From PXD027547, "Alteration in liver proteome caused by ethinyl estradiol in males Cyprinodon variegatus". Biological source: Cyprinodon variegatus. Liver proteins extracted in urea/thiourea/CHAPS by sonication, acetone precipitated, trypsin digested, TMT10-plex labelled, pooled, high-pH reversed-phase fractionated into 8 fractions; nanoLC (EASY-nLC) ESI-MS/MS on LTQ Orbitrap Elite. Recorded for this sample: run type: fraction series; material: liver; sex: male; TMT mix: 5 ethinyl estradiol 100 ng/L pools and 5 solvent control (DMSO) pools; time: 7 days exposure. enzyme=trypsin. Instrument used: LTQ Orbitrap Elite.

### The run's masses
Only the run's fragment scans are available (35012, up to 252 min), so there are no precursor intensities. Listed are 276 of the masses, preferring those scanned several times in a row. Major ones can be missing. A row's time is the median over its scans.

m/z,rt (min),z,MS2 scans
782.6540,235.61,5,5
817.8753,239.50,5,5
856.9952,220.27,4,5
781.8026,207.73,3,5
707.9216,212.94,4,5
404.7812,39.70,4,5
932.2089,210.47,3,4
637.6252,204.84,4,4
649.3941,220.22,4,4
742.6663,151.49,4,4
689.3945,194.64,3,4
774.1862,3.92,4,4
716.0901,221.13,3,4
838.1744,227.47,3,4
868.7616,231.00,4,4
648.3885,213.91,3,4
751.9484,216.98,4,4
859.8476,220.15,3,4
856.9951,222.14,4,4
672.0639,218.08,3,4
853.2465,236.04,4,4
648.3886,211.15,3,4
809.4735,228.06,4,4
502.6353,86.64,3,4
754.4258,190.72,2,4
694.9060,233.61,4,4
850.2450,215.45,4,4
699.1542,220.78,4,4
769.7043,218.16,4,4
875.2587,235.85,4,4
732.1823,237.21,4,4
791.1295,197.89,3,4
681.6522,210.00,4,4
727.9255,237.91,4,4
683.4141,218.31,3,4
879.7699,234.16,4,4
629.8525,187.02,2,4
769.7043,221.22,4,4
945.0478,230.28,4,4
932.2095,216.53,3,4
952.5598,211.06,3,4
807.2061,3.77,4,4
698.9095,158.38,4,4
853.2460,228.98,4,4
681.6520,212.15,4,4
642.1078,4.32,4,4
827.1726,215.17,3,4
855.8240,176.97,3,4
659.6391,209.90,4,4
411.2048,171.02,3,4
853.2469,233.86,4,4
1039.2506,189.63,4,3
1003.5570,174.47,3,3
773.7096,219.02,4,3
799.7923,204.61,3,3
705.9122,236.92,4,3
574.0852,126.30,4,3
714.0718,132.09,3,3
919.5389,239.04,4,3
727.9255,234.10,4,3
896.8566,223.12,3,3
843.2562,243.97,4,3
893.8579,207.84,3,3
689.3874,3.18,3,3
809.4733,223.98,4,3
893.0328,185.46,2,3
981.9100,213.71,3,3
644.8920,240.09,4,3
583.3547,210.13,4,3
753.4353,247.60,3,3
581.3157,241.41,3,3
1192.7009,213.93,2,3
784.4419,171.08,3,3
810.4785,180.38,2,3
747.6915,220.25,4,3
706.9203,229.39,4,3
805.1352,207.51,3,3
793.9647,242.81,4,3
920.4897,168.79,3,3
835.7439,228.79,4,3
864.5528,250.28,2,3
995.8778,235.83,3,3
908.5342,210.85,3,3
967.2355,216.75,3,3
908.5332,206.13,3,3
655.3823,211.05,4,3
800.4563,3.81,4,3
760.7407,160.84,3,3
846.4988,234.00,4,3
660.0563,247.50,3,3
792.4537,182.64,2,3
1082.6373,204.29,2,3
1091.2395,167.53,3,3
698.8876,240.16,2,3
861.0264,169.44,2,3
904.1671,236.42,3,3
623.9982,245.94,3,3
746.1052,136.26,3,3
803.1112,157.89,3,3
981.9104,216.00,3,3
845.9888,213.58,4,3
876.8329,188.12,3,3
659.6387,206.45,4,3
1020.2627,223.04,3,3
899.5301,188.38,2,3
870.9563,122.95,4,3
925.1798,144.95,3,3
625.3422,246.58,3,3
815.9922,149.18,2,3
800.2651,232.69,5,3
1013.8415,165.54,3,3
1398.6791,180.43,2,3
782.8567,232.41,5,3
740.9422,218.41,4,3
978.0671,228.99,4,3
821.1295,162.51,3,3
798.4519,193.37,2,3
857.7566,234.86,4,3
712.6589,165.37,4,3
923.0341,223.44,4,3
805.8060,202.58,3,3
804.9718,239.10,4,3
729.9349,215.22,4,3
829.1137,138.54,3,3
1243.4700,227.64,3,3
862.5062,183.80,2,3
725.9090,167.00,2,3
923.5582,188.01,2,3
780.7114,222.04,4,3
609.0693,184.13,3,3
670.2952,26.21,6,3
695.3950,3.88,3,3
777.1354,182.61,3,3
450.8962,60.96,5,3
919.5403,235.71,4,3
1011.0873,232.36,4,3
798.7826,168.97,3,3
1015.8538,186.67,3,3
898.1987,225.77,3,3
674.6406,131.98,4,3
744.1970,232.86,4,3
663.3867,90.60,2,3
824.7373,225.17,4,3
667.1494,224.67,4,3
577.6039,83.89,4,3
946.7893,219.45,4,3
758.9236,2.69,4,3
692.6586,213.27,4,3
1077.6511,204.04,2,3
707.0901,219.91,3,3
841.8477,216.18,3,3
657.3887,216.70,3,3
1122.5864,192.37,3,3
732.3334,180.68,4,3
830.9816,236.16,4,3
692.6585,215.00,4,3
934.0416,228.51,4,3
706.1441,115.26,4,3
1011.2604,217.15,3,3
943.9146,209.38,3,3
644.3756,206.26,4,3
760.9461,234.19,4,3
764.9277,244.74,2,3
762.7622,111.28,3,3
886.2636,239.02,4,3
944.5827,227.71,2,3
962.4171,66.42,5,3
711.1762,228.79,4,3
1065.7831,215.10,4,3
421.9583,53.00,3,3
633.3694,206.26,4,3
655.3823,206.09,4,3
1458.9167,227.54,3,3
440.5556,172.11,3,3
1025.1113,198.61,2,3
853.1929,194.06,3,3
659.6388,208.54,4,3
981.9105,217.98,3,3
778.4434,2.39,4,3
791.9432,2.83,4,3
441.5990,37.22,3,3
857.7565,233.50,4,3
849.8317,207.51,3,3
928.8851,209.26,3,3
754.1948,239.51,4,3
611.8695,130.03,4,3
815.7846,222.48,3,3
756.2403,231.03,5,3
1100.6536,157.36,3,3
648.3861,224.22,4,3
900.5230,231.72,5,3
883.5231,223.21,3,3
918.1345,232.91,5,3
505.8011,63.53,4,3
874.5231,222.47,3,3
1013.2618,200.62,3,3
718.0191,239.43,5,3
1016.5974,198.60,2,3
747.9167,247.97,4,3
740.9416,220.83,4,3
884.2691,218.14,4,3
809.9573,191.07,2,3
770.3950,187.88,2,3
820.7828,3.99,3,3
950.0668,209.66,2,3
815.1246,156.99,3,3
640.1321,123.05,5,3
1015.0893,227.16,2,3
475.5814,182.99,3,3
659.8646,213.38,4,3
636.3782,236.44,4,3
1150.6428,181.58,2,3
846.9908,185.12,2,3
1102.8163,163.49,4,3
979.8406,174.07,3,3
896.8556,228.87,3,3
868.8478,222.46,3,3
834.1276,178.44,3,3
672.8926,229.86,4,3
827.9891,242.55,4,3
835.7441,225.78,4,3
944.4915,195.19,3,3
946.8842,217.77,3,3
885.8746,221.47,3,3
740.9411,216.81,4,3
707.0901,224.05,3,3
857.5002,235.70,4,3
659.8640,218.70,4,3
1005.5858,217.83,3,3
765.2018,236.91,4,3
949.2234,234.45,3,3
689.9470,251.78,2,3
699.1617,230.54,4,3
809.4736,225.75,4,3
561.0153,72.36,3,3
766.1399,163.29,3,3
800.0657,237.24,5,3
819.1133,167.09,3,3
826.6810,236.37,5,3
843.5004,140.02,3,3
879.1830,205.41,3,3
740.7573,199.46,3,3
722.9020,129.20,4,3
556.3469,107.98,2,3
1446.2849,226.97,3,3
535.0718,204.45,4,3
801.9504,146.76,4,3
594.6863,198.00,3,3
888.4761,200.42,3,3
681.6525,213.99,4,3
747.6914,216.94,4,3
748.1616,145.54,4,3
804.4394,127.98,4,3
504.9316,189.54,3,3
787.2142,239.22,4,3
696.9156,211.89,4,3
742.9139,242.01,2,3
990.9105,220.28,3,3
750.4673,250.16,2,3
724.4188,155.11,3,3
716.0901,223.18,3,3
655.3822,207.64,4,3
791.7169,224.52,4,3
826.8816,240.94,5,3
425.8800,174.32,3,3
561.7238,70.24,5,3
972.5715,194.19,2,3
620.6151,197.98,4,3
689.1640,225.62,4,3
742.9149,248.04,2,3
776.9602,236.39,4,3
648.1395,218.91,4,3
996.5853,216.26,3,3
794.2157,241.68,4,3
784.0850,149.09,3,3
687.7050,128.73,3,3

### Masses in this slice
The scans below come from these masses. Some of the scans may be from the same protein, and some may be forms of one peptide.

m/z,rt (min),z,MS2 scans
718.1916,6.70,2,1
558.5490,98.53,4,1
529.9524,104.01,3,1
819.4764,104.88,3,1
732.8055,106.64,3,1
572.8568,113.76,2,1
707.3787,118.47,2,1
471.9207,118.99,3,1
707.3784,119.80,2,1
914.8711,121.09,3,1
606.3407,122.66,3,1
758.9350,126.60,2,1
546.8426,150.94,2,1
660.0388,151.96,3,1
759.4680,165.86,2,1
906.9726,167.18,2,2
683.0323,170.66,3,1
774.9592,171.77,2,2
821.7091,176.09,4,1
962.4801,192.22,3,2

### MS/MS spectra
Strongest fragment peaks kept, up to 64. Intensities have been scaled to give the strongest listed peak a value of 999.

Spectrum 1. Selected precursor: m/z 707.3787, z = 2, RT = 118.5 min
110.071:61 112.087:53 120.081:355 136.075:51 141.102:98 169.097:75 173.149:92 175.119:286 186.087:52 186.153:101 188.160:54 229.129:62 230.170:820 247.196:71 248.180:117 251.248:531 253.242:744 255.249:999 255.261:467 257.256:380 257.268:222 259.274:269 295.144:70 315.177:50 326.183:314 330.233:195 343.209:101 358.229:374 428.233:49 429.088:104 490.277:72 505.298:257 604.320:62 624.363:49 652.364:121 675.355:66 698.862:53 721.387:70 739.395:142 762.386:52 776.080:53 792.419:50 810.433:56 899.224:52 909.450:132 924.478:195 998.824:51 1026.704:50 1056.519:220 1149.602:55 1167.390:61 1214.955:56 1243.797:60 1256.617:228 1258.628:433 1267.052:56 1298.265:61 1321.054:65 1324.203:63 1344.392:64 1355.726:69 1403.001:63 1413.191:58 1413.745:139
Candidates, best first: {"[TMT6plex]-QFFSANFPAR": "almost certain"}
From: 2-iminobutanoate/2-iminopropanoate deaminase (A0A3Q2DIC4)
Fragment annotation: tag ion (230.170), b(1) (358.229), imm F (120.081), y(3)-NH3 (326.183), y(1) (175.119), b(2) (505.298), y(9) (1056.519), a(1) (330.233), b(6) (924.478), b(4) (739.395), prec (1413.745), y(8) (909.450), b(3) (652.364), y(3) (343.209), y(4) (490.277), b(4)-H2O (721.387), y(6) (675.355), y(2)-NH3 (229.129), y(5) (604.320), b(5) (810.433), imm R-NH3 (112.087), prec-NH3++ (698.862), y(7) (762.386), b(5)-H2O (792.419), a(3) (624.363)

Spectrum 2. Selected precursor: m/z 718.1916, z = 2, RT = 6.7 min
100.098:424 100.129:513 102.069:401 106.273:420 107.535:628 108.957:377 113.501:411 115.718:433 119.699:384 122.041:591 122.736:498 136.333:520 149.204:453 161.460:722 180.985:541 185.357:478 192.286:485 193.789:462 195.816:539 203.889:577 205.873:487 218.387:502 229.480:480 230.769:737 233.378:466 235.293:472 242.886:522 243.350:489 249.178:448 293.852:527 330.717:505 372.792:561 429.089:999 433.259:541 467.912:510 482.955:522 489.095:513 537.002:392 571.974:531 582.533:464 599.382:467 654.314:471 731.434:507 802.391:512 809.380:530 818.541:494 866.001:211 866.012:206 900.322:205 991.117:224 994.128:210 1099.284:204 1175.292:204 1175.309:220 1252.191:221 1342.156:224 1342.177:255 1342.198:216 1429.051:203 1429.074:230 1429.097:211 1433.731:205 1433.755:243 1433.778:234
Candidates, best first: unknown

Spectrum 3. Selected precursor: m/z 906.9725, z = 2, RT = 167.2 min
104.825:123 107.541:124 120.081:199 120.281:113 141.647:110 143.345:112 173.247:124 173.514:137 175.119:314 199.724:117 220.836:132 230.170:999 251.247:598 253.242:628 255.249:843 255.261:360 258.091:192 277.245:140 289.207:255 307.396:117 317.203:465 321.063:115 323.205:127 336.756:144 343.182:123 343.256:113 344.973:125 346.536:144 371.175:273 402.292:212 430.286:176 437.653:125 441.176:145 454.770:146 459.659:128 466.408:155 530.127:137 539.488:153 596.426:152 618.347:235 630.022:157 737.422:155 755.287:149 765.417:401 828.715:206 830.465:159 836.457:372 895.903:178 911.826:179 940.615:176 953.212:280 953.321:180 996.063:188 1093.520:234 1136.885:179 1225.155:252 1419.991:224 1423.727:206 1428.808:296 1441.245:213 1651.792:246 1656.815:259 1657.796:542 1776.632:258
Candidates, best first: {"[TMT6plex]-SIMGFAPC[Carbamidomethyl]LFVGER": "highly likely"}
From: Acyltransferase (A0A3Q2EGN0)
Fragment annotation: tag ion (230.170), b(1) (317.203), b(5) (765.417), b(6) (836.457), y(1) (175.119), a(1) (289.207), b(4) (618.347), a(2) (402.292), imm F (120.081), b(2) (430.286), a(5) (737.422)

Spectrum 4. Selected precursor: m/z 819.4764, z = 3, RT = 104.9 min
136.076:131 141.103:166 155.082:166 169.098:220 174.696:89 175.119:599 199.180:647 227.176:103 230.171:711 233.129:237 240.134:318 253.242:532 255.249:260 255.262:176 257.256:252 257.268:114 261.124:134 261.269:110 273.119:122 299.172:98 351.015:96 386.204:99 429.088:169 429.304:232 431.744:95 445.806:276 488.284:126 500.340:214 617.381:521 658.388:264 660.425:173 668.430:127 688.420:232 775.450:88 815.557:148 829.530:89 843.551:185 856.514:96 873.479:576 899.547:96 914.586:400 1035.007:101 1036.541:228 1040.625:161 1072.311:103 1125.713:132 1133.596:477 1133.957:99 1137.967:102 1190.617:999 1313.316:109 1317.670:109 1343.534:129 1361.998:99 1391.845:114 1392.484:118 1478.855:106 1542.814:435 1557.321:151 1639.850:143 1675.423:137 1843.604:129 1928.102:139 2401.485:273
Candidates, best first: {"IISTAK[TMT6plex]APAAIGPYSQAVVVDR": "highly likely"}
From: 2-iminobutanoate/2-iminopropanoate deaminase (A0A3Q2DIC4)
Fragment annotation: y(11) (1190.617), tag ion (230.171), a(2) (199.180), y(1) (175.119), y(8) (873.479), internal-STAK[TMT6plex] (617.381), y(10) (1133.596), y(15) (1542.814), b(7) (914.586), internal-APA (240.134), y(6) (658.388), y(9) (1036.541), internal-AK[TMT6plex]A (500.340), b(6) (843.551), a(6) (815.557), imm Y (136.076), y(4) (488.284), y(2)-NH3 (273.119), b(2) (227.176), internal-SQAV (386.204), internal-QAV (299.172)

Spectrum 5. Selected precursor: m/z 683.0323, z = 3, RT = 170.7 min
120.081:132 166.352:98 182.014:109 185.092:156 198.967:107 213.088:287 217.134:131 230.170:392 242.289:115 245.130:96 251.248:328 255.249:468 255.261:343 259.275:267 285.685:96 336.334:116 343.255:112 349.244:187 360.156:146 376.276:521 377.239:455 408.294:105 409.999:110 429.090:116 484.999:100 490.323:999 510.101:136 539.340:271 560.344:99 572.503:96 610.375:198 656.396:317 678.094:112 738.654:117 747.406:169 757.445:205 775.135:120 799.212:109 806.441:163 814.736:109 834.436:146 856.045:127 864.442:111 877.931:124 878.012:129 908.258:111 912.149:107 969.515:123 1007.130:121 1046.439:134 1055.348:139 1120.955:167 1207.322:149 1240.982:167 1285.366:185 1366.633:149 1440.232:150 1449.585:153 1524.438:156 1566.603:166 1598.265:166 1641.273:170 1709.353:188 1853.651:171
Candidates, best first: {"[TMT6plex]-FIPC[Carbamidomethyl]SPFPDFAYK[TMT6plex]": "almost certain"}
From: Dihydropyrimidinase like 3 (A0A3Q2FHQ8)
Fragment annotation: b(2) (490.323), y(1) (376.276), b(1) (377.239), tag ion (230.170), y(2) (539.340), y(4) (757.445), y(3) (610.375), a(1) (349.244), b(4) (747.406), a(5) (806.441), internal-FPD (360.156), b(5) (834.436), imm F (120.081), y(6) (969.515)

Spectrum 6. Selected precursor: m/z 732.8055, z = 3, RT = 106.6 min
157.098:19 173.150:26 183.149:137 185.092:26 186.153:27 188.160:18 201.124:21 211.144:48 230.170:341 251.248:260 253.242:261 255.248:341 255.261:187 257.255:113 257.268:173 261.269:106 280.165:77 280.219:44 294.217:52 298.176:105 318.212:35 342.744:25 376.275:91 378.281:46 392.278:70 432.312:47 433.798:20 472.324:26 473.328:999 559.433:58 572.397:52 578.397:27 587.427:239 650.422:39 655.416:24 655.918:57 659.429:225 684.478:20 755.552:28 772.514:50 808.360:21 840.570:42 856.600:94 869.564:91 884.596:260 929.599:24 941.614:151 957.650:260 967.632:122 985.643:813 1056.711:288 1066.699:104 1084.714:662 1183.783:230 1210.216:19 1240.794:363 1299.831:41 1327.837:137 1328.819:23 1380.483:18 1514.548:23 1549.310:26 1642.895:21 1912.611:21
Candidates, best first: {"[TMT6plex]-K[TMT6plex]PVTTVVGSPISVPK[TMT6plex]": "almost certain"}
From: Acyltransferase (A0A3Q2EGN0)
Fragment annotation: y(2) (473.328), b(5) (985.643), b(6) (1084.714), b(8) (1240.794), tag ion (230.170), a(6) (1056.711), b(4) (884.596), a(5) (957.650), b(1) (587.427), b(7) (1183.783), y(4) (659.429), b(9) (1327.837), internal-PI-CO (183.149), b(5)-H2O (967.632), internal-PVT (298.176), b(6)-H2O (1066.699), a(4) (856.600), y(1) (376.275), y(6) (869.564), internal-PVT-H2O (280.165), b(3)++ (392.278), a(1) (559.433), y(3) (572.397), b(1)++ (294.217), y(5) (772.514), internal-PI (211.144), a(9) (1299.831), a(3) (755.552), internal-SP (185.092), b(2)++ (342.744), b(9)-H2O++ (655.416), internal-VT (201.124), b(4)-H2O++ (433.798), b(2) (684.478), internal-VG (157.098)

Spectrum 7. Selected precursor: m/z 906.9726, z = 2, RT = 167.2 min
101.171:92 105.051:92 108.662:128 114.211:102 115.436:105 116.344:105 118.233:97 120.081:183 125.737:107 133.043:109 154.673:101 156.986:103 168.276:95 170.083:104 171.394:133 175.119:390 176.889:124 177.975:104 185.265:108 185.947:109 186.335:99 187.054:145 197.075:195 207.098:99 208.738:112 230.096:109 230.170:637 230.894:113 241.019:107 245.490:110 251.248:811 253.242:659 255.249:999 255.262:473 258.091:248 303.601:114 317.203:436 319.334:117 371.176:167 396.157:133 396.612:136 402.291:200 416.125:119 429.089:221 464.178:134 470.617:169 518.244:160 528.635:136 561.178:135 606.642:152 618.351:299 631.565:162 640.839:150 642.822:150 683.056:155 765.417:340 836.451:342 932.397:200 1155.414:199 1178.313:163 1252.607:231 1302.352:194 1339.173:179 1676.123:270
Same precursor as scan 3 and at about the same time. Shared peaks include that scan's b(1), b(4), b(5), b(6) and y(1).
Candidates, best first: {"[TMT6plex]-SIMGFAPC[Carbamidomethyl]LFVGER": "more likely than not"}
From: Acyltransferase (A0A3Q2EGN0), if the peptide is right
Fragment annotation: tag ion (230.170), b(1) (317.203), y(1) (175.119), b(6) (836.451), b(5) (765.417), b(4) (618.351), y(11) (1252.607), a(2) (402.291), imm F (120.081), imm C(cam) (133.043)

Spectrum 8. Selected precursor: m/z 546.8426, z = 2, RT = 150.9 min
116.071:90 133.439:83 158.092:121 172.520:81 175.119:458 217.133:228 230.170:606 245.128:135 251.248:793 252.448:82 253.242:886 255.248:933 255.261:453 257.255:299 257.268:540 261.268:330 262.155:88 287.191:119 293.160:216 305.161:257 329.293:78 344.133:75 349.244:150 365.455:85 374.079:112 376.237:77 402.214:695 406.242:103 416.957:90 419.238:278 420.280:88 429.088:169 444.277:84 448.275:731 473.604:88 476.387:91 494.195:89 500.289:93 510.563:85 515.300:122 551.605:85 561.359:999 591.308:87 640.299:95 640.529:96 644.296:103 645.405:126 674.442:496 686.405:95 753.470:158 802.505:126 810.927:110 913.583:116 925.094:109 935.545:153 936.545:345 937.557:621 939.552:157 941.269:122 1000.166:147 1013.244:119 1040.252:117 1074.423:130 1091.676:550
Candidates, best first: unidentified

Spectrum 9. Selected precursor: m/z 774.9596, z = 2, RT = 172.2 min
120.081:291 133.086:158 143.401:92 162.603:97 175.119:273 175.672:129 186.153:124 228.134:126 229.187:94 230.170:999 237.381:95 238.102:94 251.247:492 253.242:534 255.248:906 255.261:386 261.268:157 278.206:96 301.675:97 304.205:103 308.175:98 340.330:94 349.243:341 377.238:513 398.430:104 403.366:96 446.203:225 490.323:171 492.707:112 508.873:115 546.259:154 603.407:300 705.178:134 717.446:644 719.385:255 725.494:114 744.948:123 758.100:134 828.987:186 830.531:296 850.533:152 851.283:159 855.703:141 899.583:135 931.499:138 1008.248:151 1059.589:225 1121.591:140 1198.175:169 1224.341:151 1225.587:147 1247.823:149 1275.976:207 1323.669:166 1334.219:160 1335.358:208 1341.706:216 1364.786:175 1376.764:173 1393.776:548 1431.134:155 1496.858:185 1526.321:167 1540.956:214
Candidates, best first: {"[TMT6plex]-FILNLPSFNVR": "almost certain"}
From: Proteasome subunit beta (A0A3Q2D826)
Fragment annotation: tag ion (230.170), b(4) (717.446), b(1) (377.238), a(1) (349.243), b(3) (603.407), b(5) (830.531), imm F (120.081), y(1) (175.119), y(6) (719.385), y(9) (1059.589), internal-PSFN (446.203), b(2) (490.323)

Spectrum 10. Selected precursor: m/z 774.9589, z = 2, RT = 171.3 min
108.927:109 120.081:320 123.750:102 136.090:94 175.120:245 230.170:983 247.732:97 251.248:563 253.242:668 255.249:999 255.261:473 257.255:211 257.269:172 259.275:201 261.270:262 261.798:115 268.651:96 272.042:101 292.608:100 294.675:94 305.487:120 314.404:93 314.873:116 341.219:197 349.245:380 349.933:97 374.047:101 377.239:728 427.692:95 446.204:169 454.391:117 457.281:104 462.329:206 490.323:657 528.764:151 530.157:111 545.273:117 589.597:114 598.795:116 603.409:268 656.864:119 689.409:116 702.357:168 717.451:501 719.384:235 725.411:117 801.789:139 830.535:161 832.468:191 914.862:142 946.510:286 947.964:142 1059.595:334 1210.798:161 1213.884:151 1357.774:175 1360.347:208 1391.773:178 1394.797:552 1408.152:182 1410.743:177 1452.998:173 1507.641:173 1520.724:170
Same precursor as scan 9. Recurring here: that scan's b(1), b(2), b(3), b(4), b(5), y(1), y(6) and y(9).
Candidates, best first: {"[TMT6plex]-FILNLPSFNVR": "almost certain"}
From: Proteasome subunit beta (A0A3Q2D826)
Fragment annotation: tag ion (230.170), b(1) (377.239), b(2) (490.323), b(4) (717.451), a(1) (349.245), y(9) (1059.595), imm F (120.081), y(8) (946.510), b(3) (603.409), y(1) (175.120), y(6) (719.384), a(2) (462.329), internal-ILN (341.219), y(7) (832.468), b(10)-NH3 (1357.774), internal-PSFN (446.204), y(6)-NH3 (702.357), b(5) (830.535), internal-PSFNV (545.273)

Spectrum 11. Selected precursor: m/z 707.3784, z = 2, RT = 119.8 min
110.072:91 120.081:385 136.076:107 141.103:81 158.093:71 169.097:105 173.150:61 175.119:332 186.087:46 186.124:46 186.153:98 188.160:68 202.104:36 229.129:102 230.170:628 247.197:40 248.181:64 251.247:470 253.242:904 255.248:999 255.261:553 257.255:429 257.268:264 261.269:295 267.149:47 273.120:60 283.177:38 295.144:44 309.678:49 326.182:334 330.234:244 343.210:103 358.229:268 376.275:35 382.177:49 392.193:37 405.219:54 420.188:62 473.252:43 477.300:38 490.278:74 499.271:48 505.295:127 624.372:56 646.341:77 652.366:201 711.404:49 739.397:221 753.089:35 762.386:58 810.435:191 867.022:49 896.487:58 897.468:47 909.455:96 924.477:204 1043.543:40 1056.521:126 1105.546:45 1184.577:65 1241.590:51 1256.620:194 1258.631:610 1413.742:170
Same precursor as scan 1. Shared peaks include scan 1's b(5), b(6), y(1), y(3), y(4), y(7), y(8) and y(9).
Candidates, best first: {"[TMT6plex]-QFFSANFPAR": "almost certain"}
From: 2-iminobutanoate/2-iminopropanoate deaminase (A0A3Q2DIC4)
Fragment annotation: tag ion (230.170), imm F (120.081), y(3)-NH3 (326.182), y(1) (175.119), b(1) (358.229), a(1) (330.234), b(4) (739.397), b(6) (924.477), b(3) (652.366), b(5) (810.435), prec (1413.742), b(2) (505.295), y(9) (1056.521), y(3) (343.210), y(2)-NH3 (229.129), y(8) (909.455), y(4) (490.278), y(1)-NH3 (158.093), internal-FSAN (420.188), internal-SAN (273.120), a(6) (896.487), y(7) (762.386), a(3) (624.372), a(4) (711.404), internal-FFS (382.177), y(4)-NH3 (473.252), a(2) (477.300)

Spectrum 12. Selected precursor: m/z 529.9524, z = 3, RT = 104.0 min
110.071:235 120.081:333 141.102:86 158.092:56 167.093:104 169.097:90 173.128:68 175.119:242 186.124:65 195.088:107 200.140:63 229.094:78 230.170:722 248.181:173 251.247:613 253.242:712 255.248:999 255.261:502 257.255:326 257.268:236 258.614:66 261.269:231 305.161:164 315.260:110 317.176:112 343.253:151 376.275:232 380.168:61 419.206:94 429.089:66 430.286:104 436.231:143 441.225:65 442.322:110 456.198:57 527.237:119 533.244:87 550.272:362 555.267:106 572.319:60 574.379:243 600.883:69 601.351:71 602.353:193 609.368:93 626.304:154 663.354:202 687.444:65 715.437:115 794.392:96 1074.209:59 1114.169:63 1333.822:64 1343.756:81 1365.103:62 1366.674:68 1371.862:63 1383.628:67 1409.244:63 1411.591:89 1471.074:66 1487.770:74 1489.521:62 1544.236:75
Candidates, best first: {"VFGHNAVSLLNGGFR": "almost certain"}
From: Sulfurtransferase (A0A3Q2GHI2)
Fragment annotation: y(5) (550.272), imm F (120.081), y(1) (175.119), imm H (110.071), y(6) (663.354), y(2)-NH3 (305.161), b(6) (626.304), y(4) (436.231), b(5) (555.267), b(8)-H2O (794.392), y(4)-NH3 (419.206), y(5)-NH3 (533.244), internal-NGG (229.094), b(4) (441.225), internal-GHNA (380.168), internal-FGHN (456.198), y(1)-NH3 (158.092)

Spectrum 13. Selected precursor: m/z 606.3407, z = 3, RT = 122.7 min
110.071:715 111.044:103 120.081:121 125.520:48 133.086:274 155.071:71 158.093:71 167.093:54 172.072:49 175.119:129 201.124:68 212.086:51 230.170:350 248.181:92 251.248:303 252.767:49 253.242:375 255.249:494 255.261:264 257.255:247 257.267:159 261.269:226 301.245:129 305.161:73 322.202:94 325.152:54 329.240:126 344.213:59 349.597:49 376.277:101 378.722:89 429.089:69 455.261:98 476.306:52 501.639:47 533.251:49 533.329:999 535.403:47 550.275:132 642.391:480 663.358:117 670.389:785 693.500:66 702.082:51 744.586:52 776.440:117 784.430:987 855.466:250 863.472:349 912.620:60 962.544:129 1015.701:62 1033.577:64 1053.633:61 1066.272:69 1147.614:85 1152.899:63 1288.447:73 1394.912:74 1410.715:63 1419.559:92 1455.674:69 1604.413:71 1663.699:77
Compared with scan 12, the neutral mass is about 229.16 Da heavier. Shared peaks include scan 12's y(1), y(5) and y(6). Shifted by that mass: scan 12's b(4) to 670.389, b(5) to 784.430, b(6) to 855.466.
Candidates, best first: {"[TMT6plex]-VFGHNAVSLLNGGFR": "almost certain"}
From: Sulfurtransferase (A0A3Q2GHI2)
Fragment annotation: b(3) (533.329), b(5) (784.430), b(4) (670.389), imm H (110.071), a(4) (642.391), tag ion (230.170), y(8) (863.472), b(6) (855.466), y(5) (550.275), a(1) (301.245), y(1) (175.119), y(9) (962.544), b(1) (329.240), imm F (120.081), y(7) (776.440), y(6) (663.358), y(11) (1147.614), y(2)-NH3 (305.161), y(1)-NH3 (158.093), internal-SL (201.124), y(10) (1033.577), b(2) (476.306), y(5)-NH3 (533.251), internal-NG (172.072)

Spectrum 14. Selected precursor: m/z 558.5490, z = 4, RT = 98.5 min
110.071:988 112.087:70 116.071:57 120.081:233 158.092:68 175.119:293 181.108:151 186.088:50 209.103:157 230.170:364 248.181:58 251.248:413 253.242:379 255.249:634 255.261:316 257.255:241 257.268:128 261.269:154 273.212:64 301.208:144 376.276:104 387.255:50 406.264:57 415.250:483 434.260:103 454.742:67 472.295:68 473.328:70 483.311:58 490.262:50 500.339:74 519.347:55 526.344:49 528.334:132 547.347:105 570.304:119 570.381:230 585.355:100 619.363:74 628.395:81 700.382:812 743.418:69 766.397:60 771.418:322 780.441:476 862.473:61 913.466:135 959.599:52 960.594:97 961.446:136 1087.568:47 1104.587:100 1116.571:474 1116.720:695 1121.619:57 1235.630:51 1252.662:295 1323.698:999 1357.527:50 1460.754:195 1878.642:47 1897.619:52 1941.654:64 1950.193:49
Candidates, best first: {"[TMT6plex]-ANIGDAHAMGQRPITFFR": "almost certain"}
From: alanine transaminase (A0A3Q2CKY3)
Fragment annotation: y(11) (1323.698), imm H (110.071), b(5) (700.382), b(2) (415.250), y(6) (780.441), tag ion (230.170), b(6) (771.418), y(10) (1252.662), y(1) (175.119), imm F (120.081), y(12) (1460.754), internal-AH (209.103), internal-AH-CO (181.108), b(1) (301.208), b(3) (528.334), y(4) (570.304), y(9)-NH3 (1104.587), b(4) (585.355), a(3) (500.339), imm R-NH3 (112.087), y(1)-NH3 (158.092), b(7)++ (454.742), a(1) (273.212), y(13)++ (766.397), y(9) (1121.619), y(10)-NH3 (1235.630), internal-GQ (186.088), a(2) (387.255), b(8)++ (490.262)

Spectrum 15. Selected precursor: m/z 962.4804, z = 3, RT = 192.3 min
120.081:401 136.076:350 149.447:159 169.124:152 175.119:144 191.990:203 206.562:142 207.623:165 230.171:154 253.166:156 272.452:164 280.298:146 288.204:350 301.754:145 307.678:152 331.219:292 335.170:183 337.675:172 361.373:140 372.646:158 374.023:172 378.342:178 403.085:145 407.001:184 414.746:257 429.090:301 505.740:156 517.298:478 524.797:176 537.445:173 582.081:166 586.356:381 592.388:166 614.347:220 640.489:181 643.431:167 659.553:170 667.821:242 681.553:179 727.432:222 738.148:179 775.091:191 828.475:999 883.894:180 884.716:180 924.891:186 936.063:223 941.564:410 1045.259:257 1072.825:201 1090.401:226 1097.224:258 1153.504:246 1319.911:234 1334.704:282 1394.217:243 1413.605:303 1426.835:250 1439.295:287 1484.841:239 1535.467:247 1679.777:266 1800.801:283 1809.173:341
Candidates, best first: {"[TMT6plex]-TWPITLFSGAGLGMAYANC[Carbamidomethyl]QNDLR": "highly likely"}
From: MICOS complex subunit MIC10 (A0A3Q2G8G7)
Fragment annotation: b(5) (828.475), b(2) (517.298), b(6) (941.564), imm F (120.081), a(3) (586.356), y(2) (288.204), imm Y (136.076), b(1) (331.219), y(9) (1153.504), b(4) (727.432), b(3) (614.347), tag ion (230.171), y(1) (175.119)

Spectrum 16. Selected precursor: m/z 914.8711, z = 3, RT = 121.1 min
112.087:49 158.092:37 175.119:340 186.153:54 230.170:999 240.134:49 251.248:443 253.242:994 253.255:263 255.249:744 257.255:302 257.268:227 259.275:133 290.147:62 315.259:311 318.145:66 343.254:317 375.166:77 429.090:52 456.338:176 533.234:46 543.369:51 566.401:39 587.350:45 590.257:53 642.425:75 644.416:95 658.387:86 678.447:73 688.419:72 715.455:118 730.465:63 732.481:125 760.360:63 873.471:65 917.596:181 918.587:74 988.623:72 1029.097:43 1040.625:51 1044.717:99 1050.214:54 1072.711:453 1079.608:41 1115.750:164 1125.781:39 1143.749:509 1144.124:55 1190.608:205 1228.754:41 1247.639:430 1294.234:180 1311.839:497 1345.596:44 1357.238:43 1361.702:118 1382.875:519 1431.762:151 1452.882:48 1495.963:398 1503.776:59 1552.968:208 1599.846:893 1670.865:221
Candidates, best first: not identified

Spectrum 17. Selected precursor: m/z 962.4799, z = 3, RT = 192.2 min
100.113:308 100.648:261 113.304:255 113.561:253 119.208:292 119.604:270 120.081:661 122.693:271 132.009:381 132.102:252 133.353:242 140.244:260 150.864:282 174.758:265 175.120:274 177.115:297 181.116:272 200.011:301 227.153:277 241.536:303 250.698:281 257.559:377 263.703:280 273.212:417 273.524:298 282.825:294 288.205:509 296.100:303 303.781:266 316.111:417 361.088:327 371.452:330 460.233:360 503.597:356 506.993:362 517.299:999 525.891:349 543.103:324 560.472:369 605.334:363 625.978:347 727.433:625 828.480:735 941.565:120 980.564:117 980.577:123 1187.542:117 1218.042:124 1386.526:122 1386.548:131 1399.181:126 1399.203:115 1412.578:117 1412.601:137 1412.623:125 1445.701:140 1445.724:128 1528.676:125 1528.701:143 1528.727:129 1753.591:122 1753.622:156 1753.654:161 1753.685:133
The same precursor as scan 15 and at about the same time. Recurring here: scan 15's b(2), b(4), b(5), b(6), y(1) and y(2).
Candidates, best first: {"[TMT6plex]-TWPITLFSGAGLGMAYANC[Carbamidomethyl]QNDLR": "highly likely"}
From: MICOS complex subunit MIC10 (A0A3Q2G8G7)
Fragment annotation: b(2) (517.299), b(5) (828.480), imm F (120.081), b(4) (727.433), y(2) (288.205), y(1) (175.120), y(12) (1412.601), b(6) (941.565)

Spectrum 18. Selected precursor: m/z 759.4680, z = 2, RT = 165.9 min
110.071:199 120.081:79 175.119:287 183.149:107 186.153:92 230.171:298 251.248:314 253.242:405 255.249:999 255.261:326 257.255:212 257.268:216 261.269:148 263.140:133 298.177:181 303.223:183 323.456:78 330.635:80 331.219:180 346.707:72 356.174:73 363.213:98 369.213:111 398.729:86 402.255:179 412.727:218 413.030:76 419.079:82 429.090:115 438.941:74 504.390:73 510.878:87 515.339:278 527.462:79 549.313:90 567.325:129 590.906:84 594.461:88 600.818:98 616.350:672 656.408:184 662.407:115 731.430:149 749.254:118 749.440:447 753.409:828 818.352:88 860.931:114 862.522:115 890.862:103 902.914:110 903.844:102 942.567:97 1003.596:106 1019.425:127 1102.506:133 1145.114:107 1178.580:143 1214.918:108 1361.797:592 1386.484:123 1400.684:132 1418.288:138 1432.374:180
Candidates, best first: {"[TMT6plex]-TALFSIPLSALR": "almost certain"}
From: 26S proteasome non-ATPase regulatory subunit 5 (A0A3Q2D2M4)
Fragment annotation: b(5) (749.440), tag ion (230.171), y(1) (175.119), b(3) (515.339), y(6) (656.408), a(1) (303.223), b(1) (331.219), b(2) (402.255), b(5)-H2O (731.430), b(4) (662.407), b(6) (862.522), y(9) (1003.596), imm F (120.081)

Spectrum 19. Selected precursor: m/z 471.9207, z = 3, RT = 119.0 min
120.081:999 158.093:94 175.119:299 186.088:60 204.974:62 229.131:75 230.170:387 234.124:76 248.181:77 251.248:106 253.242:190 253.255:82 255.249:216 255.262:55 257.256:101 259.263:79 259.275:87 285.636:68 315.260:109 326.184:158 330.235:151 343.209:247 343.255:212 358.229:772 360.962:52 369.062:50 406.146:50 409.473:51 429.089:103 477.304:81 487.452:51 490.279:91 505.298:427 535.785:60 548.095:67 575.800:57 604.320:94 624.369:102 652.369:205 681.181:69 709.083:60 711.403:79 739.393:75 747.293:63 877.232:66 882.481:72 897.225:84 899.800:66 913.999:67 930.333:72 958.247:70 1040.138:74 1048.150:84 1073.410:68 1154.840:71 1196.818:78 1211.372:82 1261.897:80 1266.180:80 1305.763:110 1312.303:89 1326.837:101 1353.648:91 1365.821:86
The same neutral mass as scan 11, in a different charge state. The peaks in common include scan 11's b(1), b(2), b(3), b(4), y(1), y(3) and y(4).
Candidates, best first: {"[TMT6plex]-QFFSANFPAR": "almost certain"}
From: 2-iminobutanoate/2-iminopropanoate deaminase (A0A3Q2DIC4)
Fragment annotation: imm F (120.081), b(1) (358.229), b(2) (505.298), tag ion (230.170), y(1) (175.119), y(3) (343.209), b(3) (652.369), y(3)-NH3 (326.184), a(1) (330.235), a(3) (624.369), y(1)-NH3 (158.093), y(5) (604.320), y(4) (490.279), a(2) (477.304), a(4) (711.403), b(4) (739.393), y(2)-NH3 (229.131), internal-AN (186.088)

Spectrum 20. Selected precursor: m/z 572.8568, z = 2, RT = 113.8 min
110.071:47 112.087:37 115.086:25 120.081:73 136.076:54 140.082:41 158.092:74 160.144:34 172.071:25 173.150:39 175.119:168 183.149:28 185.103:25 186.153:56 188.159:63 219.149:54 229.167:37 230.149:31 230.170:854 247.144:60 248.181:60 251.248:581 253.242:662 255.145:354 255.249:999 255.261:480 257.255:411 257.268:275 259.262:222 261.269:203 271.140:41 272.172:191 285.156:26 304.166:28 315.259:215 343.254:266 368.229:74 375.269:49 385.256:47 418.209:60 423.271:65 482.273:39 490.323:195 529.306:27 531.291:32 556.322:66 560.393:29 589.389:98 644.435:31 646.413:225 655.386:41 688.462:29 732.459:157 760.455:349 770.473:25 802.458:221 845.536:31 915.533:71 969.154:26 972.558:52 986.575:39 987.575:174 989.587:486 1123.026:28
Candidates, best first: {"[TMT6plex]-IFVGNLPR": "almost certain"}
From: RNA binding motif protein 4.3 (A0A3Q2GF27)
Fragment annotation: tag ion (230.170), y(2)-NH3 (255.145), b(5) (760.455), b(1) (343.254), b(4) (646.413), y(7) (802.458), a(1) (315.259), b(2) (490.323), y(2) (272.172), y(1) (175.119), a(5) (732.459), b(3) (589.389), y(3)-NH3 (368.229), y(1)-NH3 (158.092), imm F (120.081), y(5) (556.322), internal-FVGN (418.209), y(3) (385.256), internal-VGN (271.140), y(6) (655.386), y(4)-NH3 (482.273), imm R-NH3 (112.087), internal-FVG (304.166), internal-GNL (285.156)

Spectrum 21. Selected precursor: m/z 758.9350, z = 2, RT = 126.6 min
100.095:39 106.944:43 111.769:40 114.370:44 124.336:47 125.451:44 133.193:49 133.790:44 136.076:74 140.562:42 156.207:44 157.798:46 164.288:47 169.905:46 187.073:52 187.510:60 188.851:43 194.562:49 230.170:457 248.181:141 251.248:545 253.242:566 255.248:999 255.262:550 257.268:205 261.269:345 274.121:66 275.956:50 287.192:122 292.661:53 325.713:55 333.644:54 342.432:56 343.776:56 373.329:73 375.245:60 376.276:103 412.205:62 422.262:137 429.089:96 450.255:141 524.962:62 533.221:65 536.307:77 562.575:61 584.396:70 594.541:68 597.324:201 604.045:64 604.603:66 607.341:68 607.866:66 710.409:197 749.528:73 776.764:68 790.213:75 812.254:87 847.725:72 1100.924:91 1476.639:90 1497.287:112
Candidates, best first: {"[TMT6plex]-GYFLISAC[Carbamidomethyl]K[TMT6plex]": "highly likely"}
From: Serine-threonine kinase receptor-associated protein (A0A3Q2DG31)
Fragment annotation: tag ion (230.170), b(3) (597.324), b(4) (710.409), b(2) (450.255), a(2) (422.262), b(1) (287.192), y(1) (376.276), y(2) (536.307), imm Y (136.076), y(3) (607.341)

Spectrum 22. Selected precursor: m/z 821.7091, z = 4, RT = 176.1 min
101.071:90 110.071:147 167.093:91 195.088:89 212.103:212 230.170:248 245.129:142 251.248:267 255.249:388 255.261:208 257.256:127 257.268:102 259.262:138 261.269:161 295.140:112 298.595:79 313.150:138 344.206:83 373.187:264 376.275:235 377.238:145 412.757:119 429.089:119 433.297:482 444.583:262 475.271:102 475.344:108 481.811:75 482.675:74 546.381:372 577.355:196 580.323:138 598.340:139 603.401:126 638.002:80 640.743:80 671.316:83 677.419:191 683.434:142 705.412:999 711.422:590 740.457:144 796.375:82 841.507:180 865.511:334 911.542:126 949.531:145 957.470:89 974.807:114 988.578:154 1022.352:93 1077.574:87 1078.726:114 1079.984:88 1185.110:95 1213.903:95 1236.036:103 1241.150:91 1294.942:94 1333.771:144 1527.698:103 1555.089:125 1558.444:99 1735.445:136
Candidates, best first: {"[TMT6plex]-SPPSLISLAGGAPNPNTFPFQSASIQVK[TMT6plex]": "highly likely"}
From: Kynurenine/alpha-aminoadipate aminotransferase, mitochondrial (A0A3Q2FW11)
Fragment annotation: b(5) (711.422), tag ion (230.170), y(1) (376.275), y(10) (1333.771), b(4) (598.340), b(4)-H2O (580.323), y(3) (603.401), b(7) (911.542), y(2) (475.344), imm Q (101.071)
Another precursor seems to contribute: [TMT6plex]-FLSQPFQVAEVFTGHLGK[TMT6plex], 3+, precursor 821.80. Ions: y(2) (433.297), y(3) (546.381), b(3) (577.355), b(4) (705.412), y(5) (740.457), y(6) (841.507), b(6) (949.531), y(7) (988.578)

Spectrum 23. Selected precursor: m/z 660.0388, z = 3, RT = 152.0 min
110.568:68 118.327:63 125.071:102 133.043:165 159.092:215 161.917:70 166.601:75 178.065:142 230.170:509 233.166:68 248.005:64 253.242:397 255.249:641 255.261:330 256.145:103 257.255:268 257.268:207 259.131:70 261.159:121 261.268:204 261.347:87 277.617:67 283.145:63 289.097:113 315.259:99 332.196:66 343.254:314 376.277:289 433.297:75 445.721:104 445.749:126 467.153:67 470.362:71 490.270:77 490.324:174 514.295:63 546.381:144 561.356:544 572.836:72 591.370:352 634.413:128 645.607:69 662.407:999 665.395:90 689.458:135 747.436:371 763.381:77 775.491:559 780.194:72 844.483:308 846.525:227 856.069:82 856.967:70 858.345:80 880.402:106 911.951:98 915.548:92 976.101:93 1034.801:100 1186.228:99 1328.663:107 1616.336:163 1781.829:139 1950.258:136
Candidates, best first: {"[TMT6plex]-IFTAIAC[Carbamidomethyl]QPWGQK[TMT6plex]": "almost certain"}
From: 26S proteasome non-ATPase regulatory subunit 5 (A0A3Q2D2M4)
Fragment annotation: b(4) (662.407), b(5) (775.491), y(3) (561.356), tag ion (230.170), y(4) (747.436), b(3) (591.370), b(1) (343.254), y(5) (844.483), y(1) (376.277), b(6) (846.525), imm W (159.092), b(2) (490.324), imm C(cam) (133.043), a(4) (634.413), a(1) (315.259)

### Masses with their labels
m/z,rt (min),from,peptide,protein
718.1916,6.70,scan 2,no label,-
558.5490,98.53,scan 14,[TMT6plex]-ANIGDAHAMGQRPITFFR,alanine transaminase (A0A3Q2CKY3)
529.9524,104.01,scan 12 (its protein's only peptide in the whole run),VFGHNAVSLLNGGFR,Sulfurtransferase (A0A3Q2GHI2) (rests on one peptide)
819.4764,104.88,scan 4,IISTAK[TMT6plex]APAAIGPYSQAVVVDR,2-iminobutanoate/2-iminopropanoate deaminase (A0A3Q2DIC4)
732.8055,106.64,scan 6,[TMT6plex]-K[TMT6plex]PVTTVVGSPISVPK[TMT6plex],Acyltransferase (A0A3Q2EGN0)
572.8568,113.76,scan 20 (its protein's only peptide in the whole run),[TMT6plex]-IFVGNLPR,RNA binding motif protein 4.3 (A0A3Q2GF27) (rests on one peptide)
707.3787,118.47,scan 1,[TMT6plex]-QFFSANFPAR,2-iminobutanoate/2-iminopropanoate deaminase (A0A3Q2DIC4)
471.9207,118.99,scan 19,[TMT6plex]-QFFSANFPAR,2-iminobutanoate/2-iminopropanoate deaminase (A0A3Q2DIC4)
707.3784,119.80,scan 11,[TMT6plex]-QFFSANFPAR,2-iminobutanoate/2-iminopropanoate deaminase (A0A3Q2DIC4)
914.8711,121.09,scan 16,no label,-
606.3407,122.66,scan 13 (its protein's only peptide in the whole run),[TMT6plex]-VFGHNAVSLLNGGFR,Sulfurtransferase (A0A3Q2GHI2) (rests on one peptide)
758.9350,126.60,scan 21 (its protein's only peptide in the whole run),[TMT6plex]-GYFLISAC[Carbamidomethyl]K[TMT6plex],Serine-threonine kinase receptor-associated protein (A0A3Q2DG31) (rests on one peptide)
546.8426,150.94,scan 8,no label,-
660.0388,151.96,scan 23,[TMT6plex]-IFTAIAC[Carbamidomethyl]QPWGQK[TMT6plex],26S proteasome non-ATPase regulatory subunit 5 (A0A3Q2D2M4)
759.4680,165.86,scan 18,[TMT6plex]-TALFSIPLSALR,26S proteasome non-ATPase regulatory subunit 5 (A0A3Q2D2M4)
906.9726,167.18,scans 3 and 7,[TMT6plex]-SIMGFAPC[Carbamidomethyl]LFVGER,Acyltransferase (A0A3Q2EGN0)
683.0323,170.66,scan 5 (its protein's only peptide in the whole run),[TMT6plex]-FIPC[Carbamidomethyl]SPFPDFAYK[TMT6plex],Dihydropyrimidinase like 3 (A0A3Q2FHQ8) (rests on one peptide)
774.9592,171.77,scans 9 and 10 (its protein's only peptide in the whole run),[TMT6plex]-FILNLPSFNVR,Proteasome subunit beta (A0A3Q2D826) (rests on one peptide)
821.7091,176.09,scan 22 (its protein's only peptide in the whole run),[TMT6plex]-SPPSLISLAGGAPNPNTFPFQSASIQVK[TMT6plex],"Kynurenine/alpha-aminoadipate aminotransferase, mitochondrial (A0A3Q2FW11) (rests on one peptide)"
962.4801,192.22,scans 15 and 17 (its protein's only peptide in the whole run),[TMT6plex]-TWPITLFSGAGLGMAYANC[Carbamidomethyl]QNDLR,MICOS complex subunit MIC10 (A0A3Q2G8G7) (rests on one peptide)

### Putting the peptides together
- Scans 1, 4, 11 and 19: 2 peptides of 2-iminobutanoate/2-iminopropanoate deaminase (A0A3Q2DIC4). These scans cover residues 8-29 and 98-107 of its 136 residues.
- Scans 3 and 6: 2 peptides of Acyltransferase (A0A3Q2EGN0). These scans cover residues 249-262 and 270-284 of its 326 residues. Scan 7 may belong here too.
- Scans 18 and 23: 2 peptides of 26S proteasome non-ATPase regulatory subunit 5 (A0A3Q2D2M4). These scans cover residues 27-38 and 417-429 of its 504 residues.